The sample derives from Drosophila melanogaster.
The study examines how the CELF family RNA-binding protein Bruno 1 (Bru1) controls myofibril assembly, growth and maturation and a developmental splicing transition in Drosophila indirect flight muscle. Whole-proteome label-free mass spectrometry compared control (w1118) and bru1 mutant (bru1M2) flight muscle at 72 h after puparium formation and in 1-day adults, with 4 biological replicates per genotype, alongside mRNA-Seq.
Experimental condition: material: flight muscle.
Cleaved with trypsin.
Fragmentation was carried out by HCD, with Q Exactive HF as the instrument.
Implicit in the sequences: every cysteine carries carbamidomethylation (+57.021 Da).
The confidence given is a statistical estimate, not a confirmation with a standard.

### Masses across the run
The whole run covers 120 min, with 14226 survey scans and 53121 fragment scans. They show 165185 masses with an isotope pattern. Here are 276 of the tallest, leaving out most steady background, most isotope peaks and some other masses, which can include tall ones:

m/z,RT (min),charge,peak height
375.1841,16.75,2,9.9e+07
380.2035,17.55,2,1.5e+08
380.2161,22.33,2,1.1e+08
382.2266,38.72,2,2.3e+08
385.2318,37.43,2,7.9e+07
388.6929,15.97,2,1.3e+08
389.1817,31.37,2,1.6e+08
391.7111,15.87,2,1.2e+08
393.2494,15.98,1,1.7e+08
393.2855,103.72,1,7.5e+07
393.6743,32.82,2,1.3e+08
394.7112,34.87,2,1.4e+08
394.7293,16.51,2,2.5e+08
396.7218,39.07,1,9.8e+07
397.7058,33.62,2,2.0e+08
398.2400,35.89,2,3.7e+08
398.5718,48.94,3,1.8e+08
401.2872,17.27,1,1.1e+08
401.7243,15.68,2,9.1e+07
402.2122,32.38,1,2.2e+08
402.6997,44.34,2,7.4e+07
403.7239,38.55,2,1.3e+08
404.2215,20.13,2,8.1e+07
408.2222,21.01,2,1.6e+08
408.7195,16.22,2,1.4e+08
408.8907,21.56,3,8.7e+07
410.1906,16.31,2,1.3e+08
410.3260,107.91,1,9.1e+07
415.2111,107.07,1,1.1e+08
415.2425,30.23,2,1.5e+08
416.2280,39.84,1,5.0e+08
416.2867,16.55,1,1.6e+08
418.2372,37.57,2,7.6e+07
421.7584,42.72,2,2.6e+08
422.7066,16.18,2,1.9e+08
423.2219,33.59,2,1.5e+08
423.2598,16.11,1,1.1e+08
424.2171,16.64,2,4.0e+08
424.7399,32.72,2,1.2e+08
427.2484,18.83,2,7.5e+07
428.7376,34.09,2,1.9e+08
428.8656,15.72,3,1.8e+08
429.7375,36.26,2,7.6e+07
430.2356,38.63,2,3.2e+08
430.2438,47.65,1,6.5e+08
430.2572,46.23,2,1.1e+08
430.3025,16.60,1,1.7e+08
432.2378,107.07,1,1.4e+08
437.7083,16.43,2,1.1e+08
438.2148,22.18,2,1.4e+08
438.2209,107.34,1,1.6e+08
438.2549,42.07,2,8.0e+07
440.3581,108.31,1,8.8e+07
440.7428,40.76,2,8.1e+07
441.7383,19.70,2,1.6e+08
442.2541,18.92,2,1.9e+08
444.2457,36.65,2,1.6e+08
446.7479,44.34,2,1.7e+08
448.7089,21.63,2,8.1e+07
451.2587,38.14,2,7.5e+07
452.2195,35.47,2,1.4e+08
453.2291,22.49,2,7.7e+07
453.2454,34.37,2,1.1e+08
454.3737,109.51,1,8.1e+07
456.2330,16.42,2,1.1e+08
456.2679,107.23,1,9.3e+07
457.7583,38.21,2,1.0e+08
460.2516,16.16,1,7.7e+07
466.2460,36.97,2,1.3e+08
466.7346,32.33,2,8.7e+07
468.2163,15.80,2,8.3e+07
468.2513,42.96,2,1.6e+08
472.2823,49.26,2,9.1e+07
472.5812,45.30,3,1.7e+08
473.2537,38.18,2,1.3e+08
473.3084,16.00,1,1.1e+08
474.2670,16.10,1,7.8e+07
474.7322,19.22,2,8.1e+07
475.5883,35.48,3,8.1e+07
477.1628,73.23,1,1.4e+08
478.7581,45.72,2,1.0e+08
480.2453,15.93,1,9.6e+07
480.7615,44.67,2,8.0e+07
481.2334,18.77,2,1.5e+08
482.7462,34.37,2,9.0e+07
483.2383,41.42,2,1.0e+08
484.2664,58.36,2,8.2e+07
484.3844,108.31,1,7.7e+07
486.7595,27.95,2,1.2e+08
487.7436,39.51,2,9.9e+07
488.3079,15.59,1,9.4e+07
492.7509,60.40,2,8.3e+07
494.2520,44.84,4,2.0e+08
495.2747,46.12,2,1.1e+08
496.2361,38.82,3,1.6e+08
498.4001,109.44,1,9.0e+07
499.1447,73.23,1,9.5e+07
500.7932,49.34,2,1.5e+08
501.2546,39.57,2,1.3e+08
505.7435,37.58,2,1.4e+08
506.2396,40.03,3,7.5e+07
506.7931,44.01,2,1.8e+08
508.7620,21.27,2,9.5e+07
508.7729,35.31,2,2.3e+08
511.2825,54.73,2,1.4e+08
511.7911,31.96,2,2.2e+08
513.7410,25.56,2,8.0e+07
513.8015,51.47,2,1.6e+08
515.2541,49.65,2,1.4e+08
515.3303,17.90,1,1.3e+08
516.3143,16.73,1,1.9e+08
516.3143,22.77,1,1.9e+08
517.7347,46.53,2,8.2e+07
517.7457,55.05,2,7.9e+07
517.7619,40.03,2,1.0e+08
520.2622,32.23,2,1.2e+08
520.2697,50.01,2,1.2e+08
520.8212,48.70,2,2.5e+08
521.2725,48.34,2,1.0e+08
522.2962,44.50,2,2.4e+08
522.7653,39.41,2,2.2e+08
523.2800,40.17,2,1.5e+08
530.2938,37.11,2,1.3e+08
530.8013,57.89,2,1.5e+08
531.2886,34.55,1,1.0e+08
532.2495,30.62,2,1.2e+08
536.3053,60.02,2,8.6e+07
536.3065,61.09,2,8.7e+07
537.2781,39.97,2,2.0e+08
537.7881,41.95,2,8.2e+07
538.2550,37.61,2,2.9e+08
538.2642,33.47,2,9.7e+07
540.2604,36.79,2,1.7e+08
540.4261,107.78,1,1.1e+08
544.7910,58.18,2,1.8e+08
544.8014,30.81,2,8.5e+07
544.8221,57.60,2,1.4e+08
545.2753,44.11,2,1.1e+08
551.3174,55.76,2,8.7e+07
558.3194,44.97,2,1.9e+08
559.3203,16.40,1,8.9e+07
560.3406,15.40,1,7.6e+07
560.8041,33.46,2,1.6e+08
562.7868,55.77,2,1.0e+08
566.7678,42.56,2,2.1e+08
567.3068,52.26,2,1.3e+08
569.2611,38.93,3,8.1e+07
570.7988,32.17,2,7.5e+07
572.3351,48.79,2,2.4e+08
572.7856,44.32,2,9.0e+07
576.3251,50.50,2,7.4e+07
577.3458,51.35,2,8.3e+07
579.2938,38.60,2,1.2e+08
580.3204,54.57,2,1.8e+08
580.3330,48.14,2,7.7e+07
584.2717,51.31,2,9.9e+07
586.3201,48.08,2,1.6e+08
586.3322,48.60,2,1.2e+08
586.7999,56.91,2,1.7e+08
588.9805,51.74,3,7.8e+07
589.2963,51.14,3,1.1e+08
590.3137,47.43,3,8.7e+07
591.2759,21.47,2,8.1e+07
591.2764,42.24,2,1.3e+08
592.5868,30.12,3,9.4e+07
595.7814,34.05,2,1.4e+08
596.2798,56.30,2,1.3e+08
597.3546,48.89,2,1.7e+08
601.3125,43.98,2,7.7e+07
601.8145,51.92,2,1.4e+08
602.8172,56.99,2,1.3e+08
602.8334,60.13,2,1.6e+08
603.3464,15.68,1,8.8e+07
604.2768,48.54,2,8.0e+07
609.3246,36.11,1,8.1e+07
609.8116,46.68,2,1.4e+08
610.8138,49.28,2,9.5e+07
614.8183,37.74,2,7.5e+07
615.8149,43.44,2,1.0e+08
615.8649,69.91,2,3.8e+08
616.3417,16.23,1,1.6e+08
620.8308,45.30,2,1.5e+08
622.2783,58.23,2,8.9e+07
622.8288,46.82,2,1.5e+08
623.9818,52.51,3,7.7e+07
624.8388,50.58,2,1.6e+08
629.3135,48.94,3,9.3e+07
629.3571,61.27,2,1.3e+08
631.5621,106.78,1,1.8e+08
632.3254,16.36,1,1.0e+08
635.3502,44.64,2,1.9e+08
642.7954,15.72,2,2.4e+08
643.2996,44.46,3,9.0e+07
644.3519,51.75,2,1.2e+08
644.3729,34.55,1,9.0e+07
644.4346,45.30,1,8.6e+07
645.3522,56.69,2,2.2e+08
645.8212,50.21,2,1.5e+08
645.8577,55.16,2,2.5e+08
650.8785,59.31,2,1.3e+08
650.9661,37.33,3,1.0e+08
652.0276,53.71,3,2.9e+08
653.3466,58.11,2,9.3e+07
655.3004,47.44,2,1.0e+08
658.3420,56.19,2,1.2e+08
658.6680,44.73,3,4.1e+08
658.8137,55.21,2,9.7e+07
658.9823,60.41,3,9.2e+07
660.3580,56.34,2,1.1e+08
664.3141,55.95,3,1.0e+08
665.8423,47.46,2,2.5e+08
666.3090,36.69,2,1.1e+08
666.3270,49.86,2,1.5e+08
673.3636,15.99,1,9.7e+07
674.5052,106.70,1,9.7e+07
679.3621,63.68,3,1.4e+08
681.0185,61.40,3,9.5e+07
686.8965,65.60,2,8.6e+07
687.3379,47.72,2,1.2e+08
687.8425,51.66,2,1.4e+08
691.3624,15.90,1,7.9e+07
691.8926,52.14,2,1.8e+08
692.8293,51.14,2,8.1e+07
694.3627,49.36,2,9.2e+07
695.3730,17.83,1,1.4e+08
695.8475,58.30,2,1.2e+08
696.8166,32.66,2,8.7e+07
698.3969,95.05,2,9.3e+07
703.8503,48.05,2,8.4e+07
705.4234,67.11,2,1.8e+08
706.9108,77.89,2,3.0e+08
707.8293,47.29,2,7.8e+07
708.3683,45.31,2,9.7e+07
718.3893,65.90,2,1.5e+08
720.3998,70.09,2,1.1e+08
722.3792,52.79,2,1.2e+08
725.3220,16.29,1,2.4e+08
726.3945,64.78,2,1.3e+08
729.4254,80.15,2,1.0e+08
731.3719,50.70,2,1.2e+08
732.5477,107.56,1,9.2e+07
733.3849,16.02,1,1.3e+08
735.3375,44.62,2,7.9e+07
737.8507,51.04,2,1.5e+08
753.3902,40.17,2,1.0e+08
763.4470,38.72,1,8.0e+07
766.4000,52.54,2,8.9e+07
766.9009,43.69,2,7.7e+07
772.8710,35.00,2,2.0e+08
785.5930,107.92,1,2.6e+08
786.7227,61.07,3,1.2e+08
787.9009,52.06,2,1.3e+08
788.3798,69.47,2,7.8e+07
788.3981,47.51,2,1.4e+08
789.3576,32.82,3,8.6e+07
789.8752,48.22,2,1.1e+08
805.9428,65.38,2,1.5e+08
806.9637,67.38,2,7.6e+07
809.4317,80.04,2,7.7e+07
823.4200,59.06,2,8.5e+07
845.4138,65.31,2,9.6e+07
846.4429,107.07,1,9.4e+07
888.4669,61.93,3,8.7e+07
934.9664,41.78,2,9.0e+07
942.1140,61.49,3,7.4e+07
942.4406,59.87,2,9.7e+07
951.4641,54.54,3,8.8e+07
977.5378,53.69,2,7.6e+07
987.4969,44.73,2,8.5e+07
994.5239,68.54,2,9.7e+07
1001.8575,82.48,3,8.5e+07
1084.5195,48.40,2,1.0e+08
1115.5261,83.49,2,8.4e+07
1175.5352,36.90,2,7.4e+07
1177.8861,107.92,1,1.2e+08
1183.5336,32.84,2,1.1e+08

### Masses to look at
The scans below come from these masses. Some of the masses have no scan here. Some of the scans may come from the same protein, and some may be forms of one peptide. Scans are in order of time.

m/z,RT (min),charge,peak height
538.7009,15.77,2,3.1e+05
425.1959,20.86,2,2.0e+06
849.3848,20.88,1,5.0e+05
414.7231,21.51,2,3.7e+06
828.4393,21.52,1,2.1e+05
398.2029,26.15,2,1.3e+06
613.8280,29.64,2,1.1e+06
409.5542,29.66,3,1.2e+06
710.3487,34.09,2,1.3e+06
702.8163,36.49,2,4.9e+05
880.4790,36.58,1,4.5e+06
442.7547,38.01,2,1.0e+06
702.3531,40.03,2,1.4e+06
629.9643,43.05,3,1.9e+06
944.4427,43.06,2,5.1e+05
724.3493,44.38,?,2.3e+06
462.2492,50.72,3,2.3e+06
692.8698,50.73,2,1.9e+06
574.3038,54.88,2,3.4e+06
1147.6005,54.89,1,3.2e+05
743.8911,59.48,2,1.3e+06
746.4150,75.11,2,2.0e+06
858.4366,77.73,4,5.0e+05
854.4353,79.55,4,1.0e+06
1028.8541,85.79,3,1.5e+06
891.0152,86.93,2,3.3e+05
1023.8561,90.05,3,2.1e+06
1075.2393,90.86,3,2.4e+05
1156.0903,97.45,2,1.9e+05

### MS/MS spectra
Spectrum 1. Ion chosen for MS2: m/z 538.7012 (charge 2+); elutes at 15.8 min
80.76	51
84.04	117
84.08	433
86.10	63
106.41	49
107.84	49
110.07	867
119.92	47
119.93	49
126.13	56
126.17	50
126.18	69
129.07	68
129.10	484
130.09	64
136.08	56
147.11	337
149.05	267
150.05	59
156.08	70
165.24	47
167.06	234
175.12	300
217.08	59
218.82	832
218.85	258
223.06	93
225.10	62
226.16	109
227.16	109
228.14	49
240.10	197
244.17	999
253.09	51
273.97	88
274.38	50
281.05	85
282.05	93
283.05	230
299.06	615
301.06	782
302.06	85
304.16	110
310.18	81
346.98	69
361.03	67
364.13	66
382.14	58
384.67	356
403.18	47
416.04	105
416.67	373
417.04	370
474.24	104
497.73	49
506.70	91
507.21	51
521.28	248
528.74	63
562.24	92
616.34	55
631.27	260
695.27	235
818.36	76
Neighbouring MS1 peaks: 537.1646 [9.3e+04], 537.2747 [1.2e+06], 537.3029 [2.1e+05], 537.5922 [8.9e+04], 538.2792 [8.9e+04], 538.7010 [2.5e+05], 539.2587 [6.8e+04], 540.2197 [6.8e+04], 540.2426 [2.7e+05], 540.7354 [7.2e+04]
Peptide call: DEHDEM[+15.9949]ER
Chance of being right: 0.55
Alternative assignments: n/a
Source protein: AT22194p (Dmel\CG5217, Q9VDY4), if the peptide is right
Matched peaks: {"84.04": "E-H2O immonium", "110.07": "H immonium", "175.12": "y1", "217.08": "a2", "304.16": "y2", "364.13": "b3-H2O", "382.14": "b3", "384.67": "y6-CH4SO^2+", "416.67": "y6^2+", "506.70": "precursor-CH4SO^2+", "631.27": "y5-CH4SO", "695.27": "y5"}

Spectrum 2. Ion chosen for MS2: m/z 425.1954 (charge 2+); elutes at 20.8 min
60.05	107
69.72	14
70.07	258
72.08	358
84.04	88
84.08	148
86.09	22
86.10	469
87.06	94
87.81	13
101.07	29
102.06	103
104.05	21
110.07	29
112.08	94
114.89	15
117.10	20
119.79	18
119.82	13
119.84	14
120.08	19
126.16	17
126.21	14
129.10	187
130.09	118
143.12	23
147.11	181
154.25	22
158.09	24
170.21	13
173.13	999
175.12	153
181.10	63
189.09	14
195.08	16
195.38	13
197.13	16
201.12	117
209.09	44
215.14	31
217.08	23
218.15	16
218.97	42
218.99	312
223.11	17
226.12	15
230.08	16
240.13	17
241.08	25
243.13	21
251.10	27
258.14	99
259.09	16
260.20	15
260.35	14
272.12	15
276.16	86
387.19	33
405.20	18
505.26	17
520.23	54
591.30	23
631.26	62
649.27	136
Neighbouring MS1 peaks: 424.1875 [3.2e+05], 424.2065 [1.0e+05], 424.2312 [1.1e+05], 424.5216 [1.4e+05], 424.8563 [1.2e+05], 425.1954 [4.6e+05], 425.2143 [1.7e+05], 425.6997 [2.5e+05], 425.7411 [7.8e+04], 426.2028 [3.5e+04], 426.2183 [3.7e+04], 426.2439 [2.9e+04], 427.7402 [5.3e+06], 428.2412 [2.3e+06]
Peptide call: SLEDEEK
Chance of being right: 0.99
Alternative assignments: n/a
Source protein: 26S proteasome non-ATPase regulatory subunit 14 (Rpn11, Q9V3H2)
Matched peaks: {"60.05": "a1", "84.04": "E-H2O immonium", "84.08": "K-NH3 immonium", "86.10": "L/I immonium", "102.06": "E immonium", "129.10": "y1-H2O", "130.09": "y1-NH3", "147.11": "y1", "173.13": "a2", "201.12": "b2", "215.14": "internal LE-CO", "241.08": "internal EE-H2O", "243.13": "internal LE", "258.14": "y2-H2O", "259.09": "internal EE", "276.16": "y2", "387.19": "y3-H2O", "405.20": "y3", "520.23": "y4", "631.26": "y5-H2O", "649.27": "y5"}

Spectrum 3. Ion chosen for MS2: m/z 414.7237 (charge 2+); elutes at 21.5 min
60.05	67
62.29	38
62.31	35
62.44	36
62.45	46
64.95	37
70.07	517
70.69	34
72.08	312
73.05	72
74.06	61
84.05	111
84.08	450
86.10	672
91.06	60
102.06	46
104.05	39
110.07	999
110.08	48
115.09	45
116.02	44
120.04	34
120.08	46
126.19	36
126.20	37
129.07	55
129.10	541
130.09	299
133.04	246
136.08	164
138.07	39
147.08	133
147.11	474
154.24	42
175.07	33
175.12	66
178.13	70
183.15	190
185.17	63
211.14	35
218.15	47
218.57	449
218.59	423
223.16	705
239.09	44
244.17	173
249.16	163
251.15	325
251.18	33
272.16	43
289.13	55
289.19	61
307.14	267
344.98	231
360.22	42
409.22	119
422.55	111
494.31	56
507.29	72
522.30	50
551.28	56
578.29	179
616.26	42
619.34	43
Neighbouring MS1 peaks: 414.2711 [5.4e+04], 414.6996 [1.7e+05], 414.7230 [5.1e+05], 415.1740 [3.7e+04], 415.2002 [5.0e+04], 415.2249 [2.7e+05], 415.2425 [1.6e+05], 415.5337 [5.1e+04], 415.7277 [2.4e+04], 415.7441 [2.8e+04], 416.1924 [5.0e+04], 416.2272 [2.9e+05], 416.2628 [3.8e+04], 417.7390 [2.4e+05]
Peptide call: HITGLCK
Chance of being right: 0.95
Alternative assignments: n/a
Source protein: GEO10172p1 (mRpS18C, Q9VA81)
Matched peaks: {"74.06": "T immonium", "84.08": "K-NH3 immonium", "86.10": "L/I immonium", "110.07": "H immonium", "129.10": "y1-H2O", "130.09": "y1-NH3", "133.04": "C(cam) immonium", "147.11": "y1", "223.16": "a2", "251.15": "b2", "272.16": "internal ITG", "289.13": "y2-H2O", "307.14": "y2", "409.22": "b4", "494.31": "a5", "522.30": "b5", "578.29": "y5"}

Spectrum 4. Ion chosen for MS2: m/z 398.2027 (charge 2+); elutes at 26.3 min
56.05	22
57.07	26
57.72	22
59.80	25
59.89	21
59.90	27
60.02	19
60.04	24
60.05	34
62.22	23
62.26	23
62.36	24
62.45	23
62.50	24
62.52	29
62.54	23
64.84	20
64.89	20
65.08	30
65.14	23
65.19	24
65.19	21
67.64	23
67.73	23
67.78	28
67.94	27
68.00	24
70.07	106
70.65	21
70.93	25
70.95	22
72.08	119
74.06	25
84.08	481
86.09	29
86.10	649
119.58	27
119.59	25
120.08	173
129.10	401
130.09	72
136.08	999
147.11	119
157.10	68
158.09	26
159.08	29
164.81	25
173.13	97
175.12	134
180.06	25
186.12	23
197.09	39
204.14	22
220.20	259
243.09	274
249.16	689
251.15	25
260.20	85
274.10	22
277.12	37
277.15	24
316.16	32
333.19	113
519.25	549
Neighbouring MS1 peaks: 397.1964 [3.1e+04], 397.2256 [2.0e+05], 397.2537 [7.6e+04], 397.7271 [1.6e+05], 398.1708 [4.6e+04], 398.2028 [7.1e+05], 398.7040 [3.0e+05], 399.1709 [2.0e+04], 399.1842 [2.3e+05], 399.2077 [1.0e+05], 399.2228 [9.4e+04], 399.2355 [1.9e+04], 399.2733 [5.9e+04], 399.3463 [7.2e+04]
Peptide call: no peptide assigned

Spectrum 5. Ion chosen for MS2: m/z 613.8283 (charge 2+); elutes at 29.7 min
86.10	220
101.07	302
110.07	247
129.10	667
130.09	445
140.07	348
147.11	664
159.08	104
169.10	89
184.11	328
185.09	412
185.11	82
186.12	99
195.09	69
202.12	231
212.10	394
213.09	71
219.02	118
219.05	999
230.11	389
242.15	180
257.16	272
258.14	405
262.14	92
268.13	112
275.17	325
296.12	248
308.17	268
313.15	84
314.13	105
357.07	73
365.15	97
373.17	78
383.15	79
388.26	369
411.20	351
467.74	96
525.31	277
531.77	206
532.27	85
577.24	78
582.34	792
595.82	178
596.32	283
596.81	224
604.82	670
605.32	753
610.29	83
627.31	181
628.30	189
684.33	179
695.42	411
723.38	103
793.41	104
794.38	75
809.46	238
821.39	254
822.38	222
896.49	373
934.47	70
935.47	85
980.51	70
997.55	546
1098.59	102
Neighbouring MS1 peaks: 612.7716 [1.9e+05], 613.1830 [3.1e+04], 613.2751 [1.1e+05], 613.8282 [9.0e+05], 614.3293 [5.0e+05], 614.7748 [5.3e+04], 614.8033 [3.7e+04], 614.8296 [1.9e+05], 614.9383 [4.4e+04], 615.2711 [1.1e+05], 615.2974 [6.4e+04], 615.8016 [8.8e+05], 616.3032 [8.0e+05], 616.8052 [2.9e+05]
Peptide call: QTTSNLGHLQK
Chance of being right: 0.99
Alternative assignments: n/a
Source protein: 26S proteasome non-ATPase regulatory subunit 14 (Rpn11, Q9V3H2)
Matched peaks: {"86.10": "L/I immonium", "101.07": "a1", "110.07": "H immonium", "129.10": "y1-H2O", "130.09": "y1-NH3", "147.11": "y1", "195.09": "internal GH", "202.12": "a2", "212.10": "b2-H2O", "213.09": "b2-NH3", "230.11": "b2", "242.15": "internal LQ", "257.16": "y2-H2O", "258.14": "y2-NH3", "275.17": "y2", "308.17": "internal LGH", "313.15": "b3-H2O", "314.13": "b3-NH3", "388.26": "y3", "411.20": "b8-H2O^2+", "467.74": "b9-H2O^2+", "525.31": "y4", "531.77": "b10-H2O^2+", "532.27": "b10-NH3^2+", "582.34": "y5", "604.82": "precursor-H2O^2+", "605.32": "precursor-NH3^2+", "627.31": "b6-H2O", "628.30": "b6-NH3", "684.33": "b7-H2O", "695.42": "y6", "809.46": "y7", "821.39": "b8-H2O", "822.38": "b8-NH3", "896.49": "y8", "934.47": "b9-H2O", "935.47": "b9-NH3", "980.51": "y9-NH3", "997.55": "y9", "1098.59": "y10"}

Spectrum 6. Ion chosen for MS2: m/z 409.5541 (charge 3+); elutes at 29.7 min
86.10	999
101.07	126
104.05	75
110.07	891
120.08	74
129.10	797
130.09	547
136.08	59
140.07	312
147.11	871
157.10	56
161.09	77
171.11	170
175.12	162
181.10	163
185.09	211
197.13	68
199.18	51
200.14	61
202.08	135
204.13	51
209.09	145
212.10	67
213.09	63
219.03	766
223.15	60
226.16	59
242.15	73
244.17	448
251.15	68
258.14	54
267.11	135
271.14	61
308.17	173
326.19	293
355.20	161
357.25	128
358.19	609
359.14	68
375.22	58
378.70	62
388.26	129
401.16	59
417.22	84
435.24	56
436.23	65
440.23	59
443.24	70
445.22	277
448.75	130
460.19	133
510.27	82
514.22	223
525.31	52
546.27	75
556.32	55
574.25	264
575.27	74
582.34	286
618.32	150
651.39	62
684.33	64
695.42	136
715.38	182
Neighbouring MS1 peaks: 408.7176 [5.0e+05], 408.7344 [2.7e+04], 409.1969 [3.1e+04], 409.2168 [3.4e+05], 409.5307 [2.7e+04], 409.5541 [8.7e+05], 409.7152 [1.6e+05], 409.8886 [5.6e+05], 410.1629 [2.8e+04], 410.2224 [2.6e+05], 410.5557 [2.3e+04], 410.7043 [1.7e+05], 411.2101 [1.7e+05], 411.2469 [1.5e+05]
Same neutral mass as scan 5, at another charge and at about the same time. Shared peaks include that scan's y1, y3, y4, y5 and y6.
Peptide call: QTTSNLGHLQK
Chance of being right: 0.99
Alternative assignments: n/a
Source protein: 26S proteasome non-ATPase regulatory subunit 14 (Rpn11, Q9V3H2)
Matched peaks: {"86.10": "L/I immonium", "101.07": "a1", "110.07": "H immonium", "129.10": "y1-H2O", "130.09": "y1-NH3", "147.11": "y1", "212.10": "b2-H2O", "213.09": "b2-NH3", "258.14": "y2-NH3", "308.17": "internal LGH", "388.26": "y3", "436.23": "internal GHLQ", "440.23": "y8-NH3^2+", "448.75": "y8^2+", "514.22": "b5-H2O", "525.31": "y4", "582.34": "y5", "684.33": "b7-H2O", "695.42": "y6"}

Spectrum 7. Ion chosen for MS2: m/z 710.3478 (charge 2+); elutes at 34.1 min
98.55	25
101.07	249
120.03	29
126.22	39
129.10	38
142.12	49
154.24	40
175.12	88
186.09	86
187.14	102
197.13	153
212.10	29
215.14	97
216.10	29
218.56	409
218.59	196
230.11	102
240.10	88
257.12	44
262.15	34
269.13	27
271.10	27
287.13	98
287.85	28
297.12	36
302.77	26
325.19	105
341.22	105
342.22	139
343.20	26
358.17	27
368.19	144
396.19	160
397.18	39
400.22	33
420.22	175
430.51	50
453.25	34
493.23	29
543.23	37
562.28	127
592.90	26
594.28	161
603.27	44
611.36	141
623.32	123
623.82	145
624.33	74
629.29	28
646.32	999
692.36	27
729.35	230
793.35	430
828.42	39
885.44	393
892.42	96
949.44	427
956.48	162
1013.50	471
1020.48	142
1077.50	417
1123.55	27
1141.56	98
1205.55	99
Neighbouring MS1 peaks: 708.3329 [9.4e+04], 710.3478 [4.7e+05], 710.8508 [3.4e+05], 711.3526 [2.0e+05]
Peptide call: LTQGAGVM[+15.9949]PEGTSR
Chance of being right: 0.99
Alternative assignments: n/a
Source protein: Alcohol dehydrogenase class-3 (Fdh, P46415)
Matched peaks: {"101.07": "Q immonium", "175.12": "y1", "186.09": "internal QG", "187.14": "a2", "197.13": "b2-H2O", "212.10": "internal TQ-H2O", "215.14": "b2", "230.11": "internal TQ", "257.12": "internal QGA", "262.15": "y2", "269.13": "internal TQG-H2O", "287.13": "internal TQG", "325.19": "b3-H2O", "343.20": "b3", "358.17": "internal TQGA", "397.18": "y7^2+", "400.22": "b4", "420.22": "y4", "453.25": "b5-H2O", "594.28": "y12-H2O^2+", "603.27": "y12^2+", "629.29": "y6-NH3", "646.32": "y6", "729.35": "y7-CH4SO", "793.35": "y7", "828.42": "y8-CH4SO", "885.44": "y9-CH4SO", "892.42": "y8", "949.44": "y9", "956.48": "y10-CH4SO", "1013.50": "y11-CH4SO", "1020.48": "y10", "1077.50": "y11", "1141.56": "y12-CH4SO", "1205.55": "y12"}

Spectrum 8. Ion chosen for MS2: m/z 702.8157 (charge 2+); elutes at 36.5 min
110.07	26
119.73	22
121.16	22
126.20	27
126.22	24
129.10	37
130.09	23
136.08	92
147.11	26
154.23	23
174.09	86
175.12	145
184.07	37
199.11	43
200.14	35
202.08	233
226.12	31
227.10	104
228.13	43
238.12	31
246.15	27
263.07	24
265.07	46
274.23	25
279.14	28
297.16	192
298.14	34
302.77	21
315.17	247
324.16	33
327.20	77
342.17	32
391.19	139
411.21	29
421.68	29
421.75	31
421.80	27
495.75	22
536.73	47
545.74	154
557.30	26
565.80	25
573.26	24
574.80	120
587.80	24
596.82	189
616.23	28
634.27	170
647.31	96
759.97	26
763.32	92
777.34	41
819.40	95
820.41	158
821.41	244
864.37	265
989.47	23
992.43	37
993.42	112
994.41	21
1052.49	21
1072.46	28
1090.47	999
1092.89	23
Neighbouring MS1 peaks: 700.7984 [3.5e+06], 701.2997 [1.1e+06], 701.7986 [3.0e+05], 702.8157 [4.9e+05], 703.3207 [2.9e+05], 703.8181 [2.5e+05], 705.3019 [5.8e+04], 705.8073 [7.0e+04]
Peptide call: NSLPETEGADTDR
Chance of being right: 0.99
Alternative assignments: n/a
Source protein: chitinase (Cht6, M9NDS9)
Matched peaks: {"174.09": "a2", "175.12": "y1", "184.07": "b2-H2O", "199.11": "internal PE-CO", "202.08": "b2", "227.10": "internal PE", "297.16": "b3-H2O", "298.14": "b3-NH3", "315.17": "b3", "391.19": "y3", "536.73": "y10-H2O^2+", "545.74": "y10^2+", "634.27": "y6", "763.32": "y7", "864.37": "y8", "993.42": "y9", "1072.46": "y10-H2O", "1090.47": "y10"}

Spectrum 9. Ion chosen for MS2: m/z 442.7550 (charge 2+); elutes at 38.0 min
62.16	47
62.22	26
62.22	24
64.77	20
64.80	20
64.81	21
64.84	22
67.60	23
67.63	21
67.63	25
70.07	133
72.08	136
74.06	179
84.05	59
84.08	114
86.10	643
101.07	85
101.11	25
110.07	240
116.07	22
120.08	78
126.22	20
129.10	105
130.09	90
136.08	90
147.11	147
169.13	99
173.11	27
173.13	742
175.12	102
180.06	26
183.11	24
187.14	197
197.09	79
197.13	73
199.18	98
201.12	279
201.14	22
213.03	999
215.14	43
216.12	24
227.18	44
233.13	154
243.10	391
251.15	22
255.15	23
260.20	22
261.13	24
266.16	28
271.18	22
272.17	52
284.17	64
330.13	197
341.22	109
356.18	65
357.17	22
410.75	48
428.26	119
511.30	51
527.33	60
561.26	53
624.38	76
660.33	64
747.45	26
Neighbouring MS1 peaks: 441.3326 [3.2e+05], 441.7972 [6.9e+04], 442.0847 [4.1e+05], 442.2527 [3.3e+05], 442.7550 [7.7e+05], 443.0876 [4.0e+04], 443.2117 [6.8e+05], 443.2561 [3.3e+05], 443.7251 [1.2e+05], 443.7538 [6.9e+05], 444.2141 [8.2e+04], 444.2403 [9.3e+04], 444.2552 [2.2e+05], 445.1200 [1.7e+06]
Peptide call: M[+15.9949]LLNLHK
Chance of being right: 0.95
Alternative assignments: n/a
Source protein: 26S proteasome non-ATPase regulatory subunit 14 (Rpn11, Q9V3H2)
Matched peaks: {"84.08": "K-NH3 immonium", "86.10": "L/I immonium", "101.11": "K immonium", "110.07": "H immonium", "129.10": "y1-H2O", "130.09": "y1-NH3", "147.11": "y1", "197.13": "b2-CH4SO", "233.13": "a2", "261.13": "b2", "266.16": "y2-H2O", "284.17": "y2", "341.22": "internal LLN", "410.75": "precursor-CH4SO^2+", "511.30": "y4", "624.38": "y5"}

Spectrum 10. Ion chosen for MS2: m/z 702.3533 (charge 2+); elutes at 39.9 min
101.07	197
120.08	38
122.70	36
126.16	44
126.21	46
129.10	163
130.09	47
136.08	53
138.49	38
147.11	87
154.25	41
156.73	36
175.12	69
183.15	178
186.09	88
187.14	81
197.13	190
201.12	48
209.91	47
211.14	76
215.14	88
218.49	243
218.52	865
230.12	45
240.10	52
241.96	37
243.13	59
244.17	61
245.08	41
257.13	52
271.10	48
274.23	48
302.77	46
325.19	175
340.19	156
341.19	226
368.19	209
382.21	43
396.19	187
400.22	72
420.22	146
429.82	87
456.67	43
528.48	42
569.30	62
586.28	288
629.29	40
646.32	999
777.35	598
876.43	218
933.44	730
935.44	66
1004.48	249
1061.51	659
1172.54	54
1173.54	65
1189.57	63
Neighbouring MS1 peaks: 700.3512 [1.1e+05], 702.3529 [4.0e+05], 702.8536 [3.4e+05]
Against scan 7, this peptide measures about 15.99 Da lighter. The peaks in common include scan 7's b2, b4, y1, y4 and y6. Moved by the same mass: scan 7's y7 to 777.35, y8 to 876.43, y9 to 933.44, y10 to 1004.48, y11 to 1061.51.
Peptide call: LTQGAGVMPEGTSR
Chance of being right: 0.99
Alternative assignments: n/a
Source protein: Alcohol dehydrogenase class-3 (Fdh, P46415)
Matched peaks: {"101.07": "Q immonium", "175.12": "y1", "186.09": "internal QG", "187.14": "a2", "197.13": "b2-H2O", "215.14": "b2", "230.12": "internal TQ", "257.13": "internal QGA", "325.19": "b3-H2O", "382.21": "b4-H2O", "400.22": "b4", "420.22": "y4", "586.28": "y12-H2O^2+", "629.29": "y6-NH3", "646.32": "y6", "777.35": "y7", "876.43": "y8", "933.44": "y9", "1004.48": "y10", "1061.51": "y11", "1172.54": "y12-NH3", "1173.54": "y12-NH3 isotope", "1189.57": "y12"}

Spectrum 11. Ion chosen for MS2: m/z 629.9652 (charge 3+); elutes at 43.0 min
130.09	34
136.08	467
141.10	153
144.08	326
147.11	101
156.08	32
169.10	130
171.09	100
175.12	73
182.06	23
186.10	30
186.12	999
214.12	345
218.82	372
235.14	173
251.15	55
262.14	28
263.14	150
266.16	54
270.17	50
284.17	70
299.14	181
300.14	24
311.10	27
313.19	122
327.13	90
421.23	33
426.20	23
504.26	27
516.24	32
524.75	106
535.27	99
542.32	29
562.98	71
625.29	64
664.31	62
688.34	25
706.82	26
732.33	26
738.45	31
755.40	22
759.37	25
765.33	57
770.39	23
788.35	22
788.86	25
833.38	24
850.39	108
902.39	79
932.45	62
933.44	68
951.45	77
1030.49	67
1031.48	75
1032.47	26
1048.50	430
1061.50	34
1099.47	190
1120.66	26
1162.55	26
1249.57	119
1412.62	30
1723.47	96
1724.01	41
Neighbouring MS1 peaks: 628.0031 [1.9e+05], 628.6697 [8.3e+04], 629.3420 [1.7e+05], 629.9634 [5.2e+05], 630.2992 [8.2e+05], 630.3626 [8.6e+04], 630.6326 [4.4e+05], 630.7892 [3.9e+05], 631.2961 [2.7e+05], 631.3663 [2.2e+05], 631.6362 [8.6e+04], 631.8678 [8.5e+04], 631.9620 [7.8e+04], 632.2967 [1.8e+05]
Peptide call: NVVYYSNPTWENHHK
Chance of being right: 0.99
Alternative assignments: n/a
Source protein: Aspartate aminotransferase, cytoplasmic (Got1, Q8IHB4)
Matched peaks: {"130.09": "y1-NH3", "136.08": "Y immonium", "147.11": "y1", "186.12": "a2", "214.12": "b2", "235.14": "internal VY-CO", "263.14": "internal VY", "266.16": "y2-H2O", "284.17": "y2", "299.14": "internal YY-CO", "313.19": "b3", "327.13": "internal YY", "421.23": "y3", "426.20": "internal VYY", "516.24": "y8-NH3^2+", "524.75": "y8^2+", "535.27": "y4", "625.29": "y10^2+", "664.31": "y5", "706.82": "y11^2+", "765.33": "internal PTWENH", "788.35": "y12^2+", "833.38": "y6-NH3", "850.39": "y6", "933.44": "y7-H2O", "951.45": "y7", "1030.49": "y8-H2O", "1031.48": "y8-H2O isotope", "1048.50": "y8", "1162.55": "y9", "1249.57": "y10", "1412.62": "y11"}

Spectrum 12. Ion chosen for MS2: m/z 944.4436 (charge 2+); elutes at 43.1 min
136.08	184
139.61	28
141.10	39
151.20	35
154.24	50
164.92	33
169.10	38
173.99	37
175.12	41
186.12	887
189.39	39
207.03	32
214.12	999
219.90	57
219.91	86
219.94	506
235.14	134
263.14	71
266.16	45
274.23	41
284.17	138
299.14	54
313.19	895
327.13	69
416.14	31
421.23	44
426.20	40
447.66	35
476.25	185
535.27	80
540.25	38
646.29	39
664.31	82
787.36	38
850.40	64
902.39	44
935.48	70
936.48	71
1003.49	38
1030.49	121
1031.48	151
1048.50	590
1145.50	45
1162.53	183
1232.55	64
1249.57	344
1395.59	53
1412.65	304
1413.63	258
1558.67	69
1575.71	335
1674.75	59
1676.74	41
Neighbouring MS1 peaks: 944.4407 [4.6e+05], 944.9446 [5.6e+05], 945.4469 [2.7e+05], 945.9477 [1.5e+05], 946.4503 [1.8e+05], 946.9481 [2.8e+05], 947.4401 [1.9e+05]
The same neutral mass as scan 11, at another charge and at about the same time. Recurring here: that scan's y3, y4, y5, y6, y8, y9, y10 and y11.
Peptide call: NVVYYSNPTWENHHK
Chance of being right: 0.99
Alternative assignments: n/a
Source protein: Aspartate aminotransferase, cytoplasmic (Got1, Q8IHB4)
Matched peaks: {"136.08": "Y immonium", "186.12": "a2", "214.12": "b2", "235.14": "internal VY-CO", "263.14": "internal VY", "266.16": "y2-H2O", "284.17": "y2", "299.14": "internal YY-CO", "313.19": "b3", "327.13": "internal YY", "421.23": "y3", "426.20": "internal VYY", "476.25": "b4", "535.27": "y4", "664.31": "y5", "850.40": "y6", "1030.49": "y8-H2O", "1031.48": "y8-NH3", "1048.50": "y8", "1145.50": "y9-NH3", "1162.53": "y9", "1232.55": "y10-NH3", "1249.57": "y10", "1395.59": "y11-NH3", "1412.65": "y11", "1558.67": "y12-NH3", "1575.71": "y12", "1674.75": "y13"}

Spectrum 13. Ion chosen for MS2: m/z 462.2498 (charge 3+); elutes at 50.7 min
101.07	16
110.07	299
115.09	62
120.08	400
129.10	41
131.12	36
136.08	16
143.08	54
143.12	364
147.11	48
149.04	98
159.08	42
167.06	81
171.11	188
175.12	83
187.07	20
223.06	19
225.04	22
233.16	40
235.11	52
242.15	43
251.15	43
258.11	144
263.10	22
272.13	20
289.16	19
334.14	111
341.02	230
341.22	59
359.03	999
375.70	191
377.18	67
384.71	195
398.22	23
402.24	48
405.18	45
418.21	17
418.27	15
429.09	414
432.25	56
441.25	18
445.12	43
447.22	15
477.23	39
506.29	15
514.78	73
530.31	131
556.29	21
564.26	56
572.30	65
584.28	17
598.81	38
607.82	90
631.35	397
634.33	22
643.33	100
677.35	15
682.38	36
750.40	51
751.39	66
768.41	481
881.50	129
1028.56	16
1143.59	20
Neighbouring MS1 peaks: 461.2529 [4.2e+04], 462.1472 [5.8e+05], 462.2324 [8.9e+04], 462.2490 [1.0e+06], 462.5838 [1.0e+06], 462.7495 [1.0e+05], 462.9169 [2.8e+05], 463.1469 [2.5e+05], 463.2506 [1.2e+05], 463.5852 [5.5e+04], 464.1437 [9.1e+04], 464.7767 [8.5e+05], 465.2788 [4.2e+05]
Peptide call: VAADFLHTQLNR
Chance of being right: 0.99
Alternative assignments: n/a
Source protein: Aspartate aminotransferase, cytoplasmic (Got1, Q8IHB4)
Matched peaks: {"101.07": "Q immonium", "110.07": "H immonium", "115.09": "internal AA-CO", "120.08": "F immonium", "143.08": "internal AA", "143.12": "a2", "159.08": "internal AD-CO", "171.11": "b2", "175.12": "y1", "187.07": "internal AD", "235.11": "internal DF-CO", "242.15": "b3", "251.15": "internal LH", "258.11": "internal AAD", "263.10": "internal DF", "272.13": "y2-NH3", "289.16": "y2", "334.14": "internal ADF", "375.70": "y6-H2O^2+", "384.71": "y6^2+", "398.22": "internal FLH", "402.24": "y3", "405.18": "internal AADF", "432.25": "y7-H2O^2+", "441.25": "y7^2+", "447.22": "internal ADFL", "514.78": "y8^2+", "530.31": "y4", "572.30": "y9^2+", "598.81": "y10-H2O^2+", "607.82": "y10^2+", "631.35": "y5", "634.33": "y11-H2O^2+", "643.33": "y11^2+", "750.40": "y6-H2O", "768.41": "y6", "881.50": "y7", "1028.56": "y8", "1143.59": "y9"}

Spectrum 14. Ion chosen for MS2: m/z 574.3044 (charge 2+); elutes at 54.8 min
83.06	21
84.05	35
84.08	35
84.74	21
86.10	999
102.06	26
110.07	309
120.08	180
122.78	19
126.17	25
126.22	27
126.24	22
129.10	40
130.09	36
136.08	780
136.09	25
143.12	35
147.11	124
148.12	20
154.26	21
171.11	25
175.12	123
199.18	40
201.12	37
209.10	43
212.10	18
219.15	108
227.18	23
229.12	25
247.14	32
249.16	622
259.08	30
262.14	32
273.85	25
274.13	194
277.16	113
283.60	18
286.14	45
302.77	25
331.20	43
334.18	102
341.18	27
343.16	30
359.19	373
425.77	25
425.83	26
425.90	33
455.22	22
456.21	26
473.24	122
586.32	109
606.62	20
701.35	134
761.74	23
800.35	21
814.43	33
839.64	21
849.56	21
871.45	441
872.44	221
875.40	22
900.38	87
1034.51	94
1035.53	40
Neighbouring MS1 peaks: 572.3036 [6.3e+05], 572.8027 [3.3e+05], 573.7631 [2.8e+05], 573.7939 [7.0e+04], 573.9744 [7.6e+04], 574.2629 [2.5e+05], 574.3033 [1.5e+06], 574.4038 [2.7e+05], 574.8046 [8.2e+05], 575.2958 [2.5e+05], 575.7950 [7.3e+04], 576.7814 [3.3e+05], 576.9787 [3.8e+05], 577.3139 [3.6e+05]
Peptide call: IYGIDINPDK
Chance of being right: 0.99
Alternative assignments: n/a
Source protein: Alcohol dehydrogenase class-3 (Fdh, P46415)
Matched peaks: {"84.08": "K-NH3 immonium", "86.10": "L/I immonium", "129.10": "y1-H2O", "130.09": "y1-NH3", "136.08": "Y immonium", "143.12": "internal GI-CO", "147.11": "y1", "148.12": "y1 isotope", "171.11": "internal GI", "201.12": "internal ID-CO", "212.10": "internal NP", "229.12": "internal ID", "249.16": "a2", "262.14": "y2", "277.16": "b2", "286.14": "internal GID", "334.18": "b3", "341.18": "y3-H2O", "359.19": "y3", "455.22": "y4-H2O", "456.21": "y4-NH3", "473.24": "y4", "586.32": "y5", "701.35": "y6", "814.43": "y7", "871.45": "y8", "1034.51": "y9"}

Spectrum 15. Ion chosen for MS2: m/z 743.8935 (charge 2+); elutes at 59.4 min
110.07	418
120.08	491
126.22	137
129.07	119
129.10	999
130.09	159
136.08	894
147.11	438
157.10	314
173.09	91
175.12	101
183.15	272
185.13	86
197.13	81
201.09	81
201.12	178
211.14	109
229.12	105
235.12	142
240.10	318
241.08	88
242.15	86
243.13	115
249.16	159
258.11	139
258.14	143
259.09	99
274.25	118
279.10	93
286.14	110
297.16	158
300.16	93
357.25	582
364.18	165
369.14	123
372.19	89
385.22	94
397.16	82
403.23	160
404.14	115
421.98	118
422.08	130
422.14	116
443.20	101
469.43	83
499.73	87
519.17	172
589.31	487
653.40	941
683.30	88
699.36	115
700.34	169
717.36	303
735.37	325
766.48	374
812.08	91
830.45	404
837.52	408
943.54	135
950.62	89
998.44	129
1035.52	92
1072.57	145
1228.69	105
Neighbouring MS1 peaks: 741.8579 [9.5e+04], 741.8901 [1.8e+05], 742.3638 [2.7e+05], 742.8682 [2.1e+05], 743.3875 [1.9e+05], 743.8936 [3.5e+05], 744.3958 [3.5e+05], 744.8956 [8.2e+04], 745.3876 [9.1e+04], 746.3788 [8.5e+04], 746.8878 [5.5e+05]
Peptide call: EEYDLALPAQPLK
Chance of being right: 0.99
Alternative assignments: n/a
Source protein: chitinase (Cht6, M9NDS9)
Matched peaks: {"129.10": "y1-H2O", "130.09": "y1-NH3", "136.08": "Y immonium", "147.11": "y1", "241.08": "b2-H2O", "259.09": "b2", "297.16": "internal PAQ", "300.16": "internal DLA", "357.25": "y3", "404.14": "b3-H2O", "519.17": "b4-H2O", "653.40": "y6", "735.37": "precursor-NH3^2+", "766.48": "y7", "837.52": "y8", "950.62": "y9", "1228.69": "y11"}

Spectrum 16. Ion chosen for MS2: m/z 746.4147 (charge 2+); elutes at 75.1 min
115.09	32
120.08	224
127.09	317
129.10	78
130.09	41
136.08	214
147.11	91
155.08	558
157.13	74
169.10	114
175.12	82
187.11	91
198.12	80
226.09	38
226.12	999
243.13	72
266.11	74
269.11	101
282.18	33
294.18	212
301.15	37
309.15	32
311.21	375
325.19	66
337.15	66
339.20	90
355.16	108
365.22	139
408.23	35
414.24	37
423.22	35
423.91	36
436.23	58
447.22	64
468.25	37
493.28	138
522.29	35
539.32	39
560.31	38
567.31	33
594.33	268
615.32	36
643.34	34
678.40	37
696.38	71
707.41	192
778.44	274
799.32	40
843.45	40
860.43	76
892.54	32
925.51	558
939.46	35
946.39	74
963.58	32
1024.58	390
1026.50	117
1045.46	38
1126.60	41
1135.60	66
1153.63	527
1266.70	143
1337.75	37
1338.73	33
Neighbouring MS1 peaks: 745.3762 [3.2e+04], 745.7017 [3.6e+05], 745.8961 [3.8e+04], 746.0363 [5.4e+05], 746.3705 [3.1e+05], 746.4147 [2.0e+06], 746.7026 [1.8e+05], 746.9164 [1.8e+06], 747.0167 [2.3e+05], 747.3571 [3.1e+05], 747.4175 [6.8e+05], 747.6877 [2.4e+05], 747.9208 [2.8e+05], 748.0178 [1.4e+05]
Peptide call: GPAIEVFALTQAFK
Chance of being right: 0.99
Alternative assignments: n/a
Source protein: Aspartate aminotransferase, cytoplasmic (Got1, Q8IHB4)
Matched peaks: {"120.08": "F immonium", "127.09": "a2", "129.10": "y1-H2O", "130.09": "y1-NH3", "147.11": "y1", "155.08": "b2", "169.10": "internal PA", "198.12": "a3", "226.12": "b3", "243.13": "internal IE", "282.18": "internal PAI", "294.18": "y2", "301.15": "internal TQA", "311.21": "a4", "339.20": "b4", "365.22": "y3", "414.24": "internal ALTQ", "447.22": "internal EVFA", "468.25": "b5", "493.28": "y4", "539.32": "a6", "567.31": "b6", "594.33": "y5", "707.41": "y6", "778.44": "y7", "925.51": "y8", "1024.58": "y9", "1153.63": "y10", "1266.70": "y11", "1337.75": "y12"}

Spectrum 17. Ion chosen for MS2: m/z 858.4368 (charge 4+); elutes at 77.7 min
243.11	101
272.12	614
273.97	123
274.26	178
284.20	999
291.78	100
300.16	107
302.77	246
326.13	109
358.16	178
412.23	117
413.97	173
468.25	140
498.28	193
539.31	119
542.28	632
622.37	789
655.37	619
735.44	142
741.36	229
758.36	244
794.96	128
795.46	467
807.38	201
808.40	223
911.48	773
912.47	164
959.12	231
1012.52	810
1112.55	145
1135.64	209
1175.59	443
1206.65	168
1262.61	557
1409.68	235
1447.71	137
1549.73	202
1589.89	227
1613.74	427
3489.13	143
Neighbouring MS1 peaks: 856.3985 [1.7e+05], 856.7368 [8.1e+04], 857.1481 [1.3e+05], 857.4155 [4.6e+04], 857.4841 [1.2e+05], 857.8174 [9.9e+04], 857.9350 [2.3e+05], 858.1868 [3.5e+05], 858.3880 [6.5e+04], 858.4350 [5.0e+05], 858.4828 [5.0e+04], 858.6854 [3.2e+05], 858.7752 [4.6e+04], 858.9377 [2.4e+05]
Peptide call: LVALGTPGTWDHIVNQIGM[+15.9949]FSYTGLNESHVR selected as M+2
Chance of being right: 0.85
Alternative assignments: n/a
Source protein: Aspartate aminotransferase, cytoplasmic (Got1, Q8IHB4)
Matched peaks: {"284.20": "b3", "498.28": "y4", "741.36": "y6", "807.38": "y14^2+", "911.48": "y8", "1012.52": "y9", "1175.59": "y10", "1262.61": "y11", "1409.68": "y12", "1613.74": "y14"}

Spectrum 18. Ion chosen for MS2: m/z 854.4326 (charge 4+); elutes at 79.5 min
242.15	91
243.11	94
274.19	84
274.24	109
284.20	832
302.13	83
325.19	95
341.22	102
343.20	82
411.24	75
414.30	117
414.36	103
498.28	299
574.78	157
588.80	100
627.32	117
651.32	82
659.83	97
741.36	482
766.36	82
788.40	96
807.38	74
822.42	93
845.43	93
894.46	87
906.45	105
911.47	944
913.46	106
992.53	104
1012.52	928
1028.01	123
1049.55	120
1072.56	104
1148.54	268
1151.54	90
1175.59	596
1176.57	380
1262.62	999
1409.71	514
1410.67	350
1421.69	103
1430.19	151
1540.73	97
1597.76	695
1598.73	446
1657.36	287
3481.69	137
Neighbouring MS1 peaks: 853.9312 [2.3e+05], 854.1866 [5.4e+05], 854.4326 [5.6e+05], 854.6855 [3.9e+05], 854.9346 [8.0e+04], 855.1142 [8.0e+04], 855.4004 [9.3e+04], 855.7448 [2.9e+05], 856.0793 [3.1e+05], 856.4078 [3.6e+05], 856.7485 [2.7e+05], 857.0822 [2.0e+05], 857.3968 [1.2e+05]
Peptide call: LVALGTPGTWDHIVN[+0.9840]QIGMFSYTGLNESHVR selected as M+1
Chance of being right: 0.75
Alternative assignments: LVALGTPGTWDHIVNQ[+0.9840]IGMFSYTGLNESHVR selected as M+1 (0.10); LVALGTPGTWDHIVNQIGMFSYTGLNESHVR selected as M+2 (0.05)
Source protein: Aspartate aminotransferase, cytoplasmic (Got1, Q8IHB4)
Matched peaks, assuming the first: {"242.15": "internal QI", "274.19": "y2", "284.20": "b3", "341.22": "internal VALG", "343.20": "internal ALGT", "498.28": "y4", "627.32": "y5", "741.36": "y6", "788.40": "b15^2+", "894.46": "y8-NH3", "911.47": "y8", "1012.52": "y9", "1175.59": "y10", "1262.62": "y11", "1409.71": "y12", "1421.69": "y25-NH3^2+", "1430.19": "y25^2+", "1540.73": "y13", "1597.76": "y14"}

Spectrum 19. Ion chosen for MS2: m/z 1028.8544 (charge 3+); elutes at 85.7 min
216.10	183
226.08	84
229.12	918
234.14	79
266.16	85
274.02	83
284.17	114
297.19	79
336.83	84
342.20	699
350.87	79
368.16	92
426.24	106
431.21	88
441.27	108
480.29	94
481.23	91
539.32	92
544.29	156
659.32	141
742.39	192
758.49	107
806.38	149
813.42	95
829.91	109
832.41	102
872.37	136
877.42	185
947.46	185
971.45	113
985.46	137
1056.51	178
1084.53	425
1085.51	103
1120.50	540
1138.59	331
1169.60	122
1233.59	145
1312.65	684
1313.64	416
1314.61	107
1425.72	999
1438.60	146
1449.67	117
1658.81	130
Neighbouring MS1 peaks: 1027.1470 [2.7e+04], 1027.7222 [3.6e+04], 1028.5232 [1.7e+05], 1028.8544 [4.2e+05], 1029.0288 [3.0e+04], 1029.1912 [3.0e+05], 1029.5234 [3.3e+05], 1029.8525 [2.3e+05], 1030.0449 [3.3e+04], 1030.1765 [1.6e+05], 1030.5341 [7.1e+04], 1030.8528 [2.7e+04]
Peptide call: DLLVDEFITHELPLSQINEAFDLM[+15.9949]HK selected as M+1
Chance of being right: 0.99
Alternative assignments: n/a
Source protein: Alcohol dehydrogenase class-3 (Fdh, P46415)
Matched peaks: {"216.10": "internal SQ", "229.12": "b2", "266.16": "y2-H2O", "284.17": "y2", "342.20": "b3", "368.16": "internal THE", "426.24": "internal PLSQ", "431.21": "y3", "441.27": "b4", "480.29": "y4-CH4SO", "539.32": "internal PLSQI", "544.29": "y4", "659.32": "y5", "742.39": "y6-CH4SO", "806.38": "y6", "813.42": "y7-CH4SO", "829.91": "y14^2+", "832.41": "b7", "877.42": "y7", "1056.51": "y9-CH4SO", "1120.50": "y9", "1169.60": "y10-CH4SO", "1233.59": "y10", "1312.65": "b11", "1313.64": "y22-NH3^2+", "1425.72": "b12", "1658.81": "y14"}

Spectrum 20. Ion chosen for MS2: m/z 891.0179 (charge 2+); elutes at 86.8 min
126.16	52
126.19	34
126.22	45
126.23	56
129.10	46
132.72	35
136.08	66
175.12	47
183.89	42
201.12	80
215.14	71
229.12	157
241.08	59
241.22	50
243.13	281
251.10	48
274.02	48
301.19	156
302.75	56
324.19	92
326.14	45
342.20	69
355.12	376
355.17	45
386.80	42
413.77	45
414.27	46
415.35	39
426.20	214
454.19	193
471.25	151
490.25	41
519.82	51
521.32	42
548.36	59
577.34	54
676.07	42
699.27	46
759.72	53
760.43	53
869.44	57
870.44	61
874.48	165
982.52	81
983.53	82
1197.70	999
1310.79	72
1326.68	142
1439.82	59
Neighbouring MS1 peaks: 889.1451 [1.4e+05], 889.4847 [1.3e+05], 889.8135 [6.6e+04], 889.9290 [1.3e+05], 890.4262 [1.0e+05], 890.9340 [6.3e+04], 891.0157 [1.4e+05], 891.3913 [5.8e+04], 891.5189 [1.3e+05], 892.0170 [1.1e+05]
Peptide call: EVIELPLLNPDIFLR
Chance of being right: 0.99
Alternative assignments: n/a
Source protein: a variant or close relative of LP16188p (Rpt4-RA, C1C3F8)
Matched peaks: {"175.12": "y1", "201.12": "a2", "215.14": "internal IE-CO", "229.12": "b2", "243.13": "internal IE", "324.19": "b3-H2O", "342.20": "b3", "471.25": "b4", "548.36": "y4", "760.43": "y6", "874.48": "y7", "1197.70": "y10", "1310.79": "y11", "1439.82": "y12"}

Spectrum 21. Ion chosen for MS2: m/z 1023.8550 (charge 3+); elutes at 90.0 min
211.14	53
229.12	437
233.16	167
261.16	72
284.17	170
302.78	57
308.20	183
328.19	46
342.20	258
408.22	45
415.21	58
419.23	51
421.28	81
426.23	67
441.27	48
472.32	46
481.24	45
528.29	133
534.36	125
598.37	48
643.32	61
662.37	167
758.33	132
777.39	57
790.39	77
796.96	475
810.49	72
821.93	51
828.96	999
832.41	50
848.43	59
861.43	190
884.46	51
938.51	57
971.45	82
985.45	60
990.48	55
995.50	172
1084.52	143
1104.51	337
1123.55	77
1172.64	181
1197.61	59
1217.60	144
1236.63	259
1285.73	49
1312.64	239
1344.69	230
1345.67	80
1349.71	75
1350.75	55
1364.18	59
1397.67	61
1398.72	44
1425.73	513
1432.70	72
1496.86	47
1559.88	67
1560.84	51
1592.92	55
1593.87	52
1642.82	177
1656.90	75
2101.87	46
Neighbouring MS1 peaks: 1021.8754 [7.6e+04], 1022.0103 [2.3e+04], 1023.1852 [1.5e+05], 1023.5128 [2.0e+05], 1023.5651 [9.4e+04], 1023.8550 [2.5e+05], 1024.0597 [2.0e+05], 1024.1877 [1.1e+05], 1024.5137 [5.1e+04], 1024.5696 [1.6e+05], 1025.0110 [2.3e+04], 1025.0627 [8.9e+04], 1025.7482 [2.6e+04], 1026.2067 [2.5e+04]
Peptide call: DLLVDEFITHELPLSQINEAFDLMHK selected as M+2
Chance of being right: 0.99
Alternative assignments: n/a
Source protein: Alcohol dehydrogenase class-3 (Fdh, P46415)
Matched peaks: {"229.12": "b2", "284.17": "y2", "328.19": "internal LVD", "342.20": "b3", "415.21": "y3", "426.23": "internal PLSQ", "441.27": "b4", "528.29": "y4", "643.32": "y5", "790.39": "y6", "821.93": "y14^2+", "832.41": "b7", "861.43": "y7", "990.48": "y8", "1104.51": "y9", "1217.60": "y10", "1312.64": "b11", "1345.67": "y11", "1425.73": "b12", "1432.70": "y12", "1642.82": "y14"}

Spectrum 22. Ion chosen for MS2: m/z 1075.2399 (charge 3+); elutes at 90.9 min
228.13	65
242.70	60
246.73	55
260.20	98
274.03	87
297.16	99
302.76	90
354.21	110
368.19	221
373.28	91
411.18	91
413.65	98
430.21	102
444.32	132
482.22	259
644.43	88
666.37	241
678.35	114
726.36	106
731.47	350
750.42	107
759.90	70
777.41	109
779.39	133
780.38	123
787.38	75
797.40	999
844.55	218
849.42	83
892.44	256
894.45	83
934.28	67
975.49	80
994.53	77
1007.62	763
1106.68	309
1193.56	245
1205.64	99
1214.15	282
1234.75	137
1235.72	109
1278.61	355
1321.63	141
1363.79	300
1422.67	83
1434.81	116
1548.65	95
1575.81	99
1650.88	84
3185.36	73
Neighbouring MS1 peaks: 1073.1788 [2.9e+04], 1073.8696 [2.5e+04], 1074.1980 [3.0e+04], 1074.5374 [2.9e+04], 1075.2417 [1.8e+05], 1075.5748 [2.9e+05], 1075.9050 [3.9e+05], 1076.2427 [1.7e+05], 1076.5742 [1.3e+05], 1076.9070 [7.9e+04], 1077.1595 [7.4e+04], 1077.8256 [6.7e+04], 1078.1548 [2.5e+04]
Peptide call: LGGAMPQAAPPTDAPVVDTAEQVYISSLALLK
Chance of being right: 0.99
Alternative assignments: n/a
Source protein: 26S proteasome non-ATPase regulatory subunit 14 (Rpn11, Q9V3H2)
Matched peaks: {"228.13": "b3", "260.20": "y2", "297.16": "internal PQA", "368.19": "internal PQAA", "373.28": "y3", "411.18": "internal PPTD", "430.21": "b5", "444.32": "y4", "482.22": "internal PPTDA", "644.43": "y6", "726.36": "b8", "731.47": "y7", "779.39": "b9-H2O", "780.38": "b9-NH3", "797.40": "b9", "844.55": "y8", "894.45": "b10", "1007.62": "y9", "1106.68": "y10", "1205.64": "y23-NH3^2+", "1214.15": "y23^2+", "1234.75": "y11", "1278.61": "b14", "1363.79": "y12", "1434.81": "y13", "1650.88": "y15"}

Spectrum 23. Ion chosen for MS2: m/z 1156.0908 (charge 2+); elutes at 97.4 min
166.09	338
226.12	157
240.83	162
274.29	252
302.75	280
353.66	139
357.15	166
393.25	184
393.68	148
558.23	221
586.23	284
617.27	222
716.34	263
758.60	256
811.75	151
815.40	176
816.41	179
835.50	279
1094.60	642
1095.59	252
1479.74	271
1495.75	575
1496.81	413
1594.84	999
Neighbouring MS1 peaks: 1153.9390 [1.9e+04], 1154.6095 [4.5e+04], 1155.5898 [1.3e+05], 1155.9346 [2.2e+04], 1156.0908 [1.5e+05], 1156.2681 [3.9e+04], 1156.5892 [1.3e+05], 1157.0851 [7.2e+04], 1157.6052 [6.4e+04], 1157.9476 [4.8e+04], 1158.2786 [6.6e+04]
Peptide call: VM[+15.9949]QNNIVQCLGAMLDTIVFK selected as M+1
Chance of being right: 0.90
Alternative assignments: n/a
Source protein: 26S proteasome non-ATPase regulatory subunit 14 (Rpn11, Q9V3H2)
Matched peaks: {"357.15": "internal QNN", "393.25": "y3", "586.23": "b5-NH3", "716.34": "b6", "815.40": "b7", "835.50": "y7", "1094.60": "y10", "1495.75": "y13", "1594.84": "y14"}

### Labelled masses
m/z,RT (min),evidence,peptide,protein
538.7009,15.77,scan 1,DEHDEM[+15.9949]ER (uncertain),"AT22194p (Q9VDY4), if the peptide is right"
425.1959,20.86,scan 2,SLEDEEK,Rpn11
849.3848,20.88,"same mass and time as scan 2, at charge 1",SLEDEEK,Rpn11
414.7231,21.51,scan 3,HITGLCK,mRpS18C
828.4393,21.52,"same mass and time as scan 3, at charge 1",HITGLCK,mRpS18C
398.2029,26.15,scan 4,no label,-
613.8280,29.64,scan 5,QTTSNLGHLQK,Rpn11
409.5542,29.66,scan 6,QTTSNLGHLQK,Rpn11
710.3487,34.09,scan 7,LTQGAGVM[+15.9949]PEGTSR,Fdh
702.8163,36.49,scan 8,NSLPETEGADTDR,Cht6
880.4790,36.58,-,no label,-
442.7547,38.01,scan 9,M[+15.9949]LLNLHK,Rpn11
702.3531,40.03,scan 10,LTQGAGVMPEGTSR,Fdh
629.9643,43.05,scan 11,NVVYYSNPTWENHHK,Got1
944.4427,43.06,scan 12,NVVYYSNPTWENHHK,Got1
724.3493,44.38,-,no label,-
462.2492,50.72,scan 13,VAADFLHTQLNR,Got1
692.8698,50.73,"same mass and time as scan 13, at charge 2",VAADFLHTQLNR,Got1
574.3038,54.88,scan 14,IYGIDINPDK,Fdh
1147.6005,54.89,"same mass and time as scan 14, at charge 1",IYGIDINPDK,Fdh
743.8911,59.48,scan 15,EEYDLALPAQPLK,Cht6
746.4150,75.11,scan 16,GPAIEVFALTQAFK,Got1
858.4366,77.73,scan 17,LVALGTPGTWDHIVNQIGM[+15.9949]FSYTGLNESHVR selected as M+2,Got1
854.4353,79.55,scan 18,LVALGTPGTWDHIVN[+0.9840]QIGMFSYTGLNESHVR selected as M+1 (uncertain),Got1
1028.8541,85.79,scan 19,DLLVDEFITHELPLSQINEAFDLM[+15.9949]HK selected as M+1,Fdh
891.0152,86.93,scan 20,EVIELPLLNPDIFLR,a variant or close relative of Rpt4-RA
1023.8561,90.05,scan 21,DLLVDEFITHELPLSQINEAFDLMHK selected as M+2,Fdh
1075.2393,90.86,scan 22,LGGAMPQAAPPTDAPVVDTAEQVYISSLALLK,Rpn11
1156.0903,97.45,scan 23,VM[+15.9949]QNNIVQCLGAMLDTIVFK selected as M+1,Rpn11

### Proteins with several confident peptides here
- Scans 2, 5, 6, 9, 22 and 23: 5 peptides of 26S proteasome non-ATPase regulatory subunit 14 (Rpn11, Q9V3H2). These scans cover residues 7-38, 174-184, 214-220, 256-262 and 289-308 of its 308 residues.
- Scans 7, 10, 14, 19 and 21: 3 peptides of Alcohol dehydrogenase class-3 (Fdh, P46415). These scans cover residues 119-132, 222-231 and 344-369 of its 379 residues.
- Scans 8 and 15: 2 peptides of chitinase (Cht6, M9NDS9). These scans cover residues 4086-4098 and 4404-4416 of its 4611 residues.
- Scans 11, 12, 13, 16, 17 and 18: 4 peptides of Aspartate aminotransferase, cytoplasmic (Got1, Q8IHB4). These scans cover residues 42-55, 144-170 and 366-396 of its 448 residues.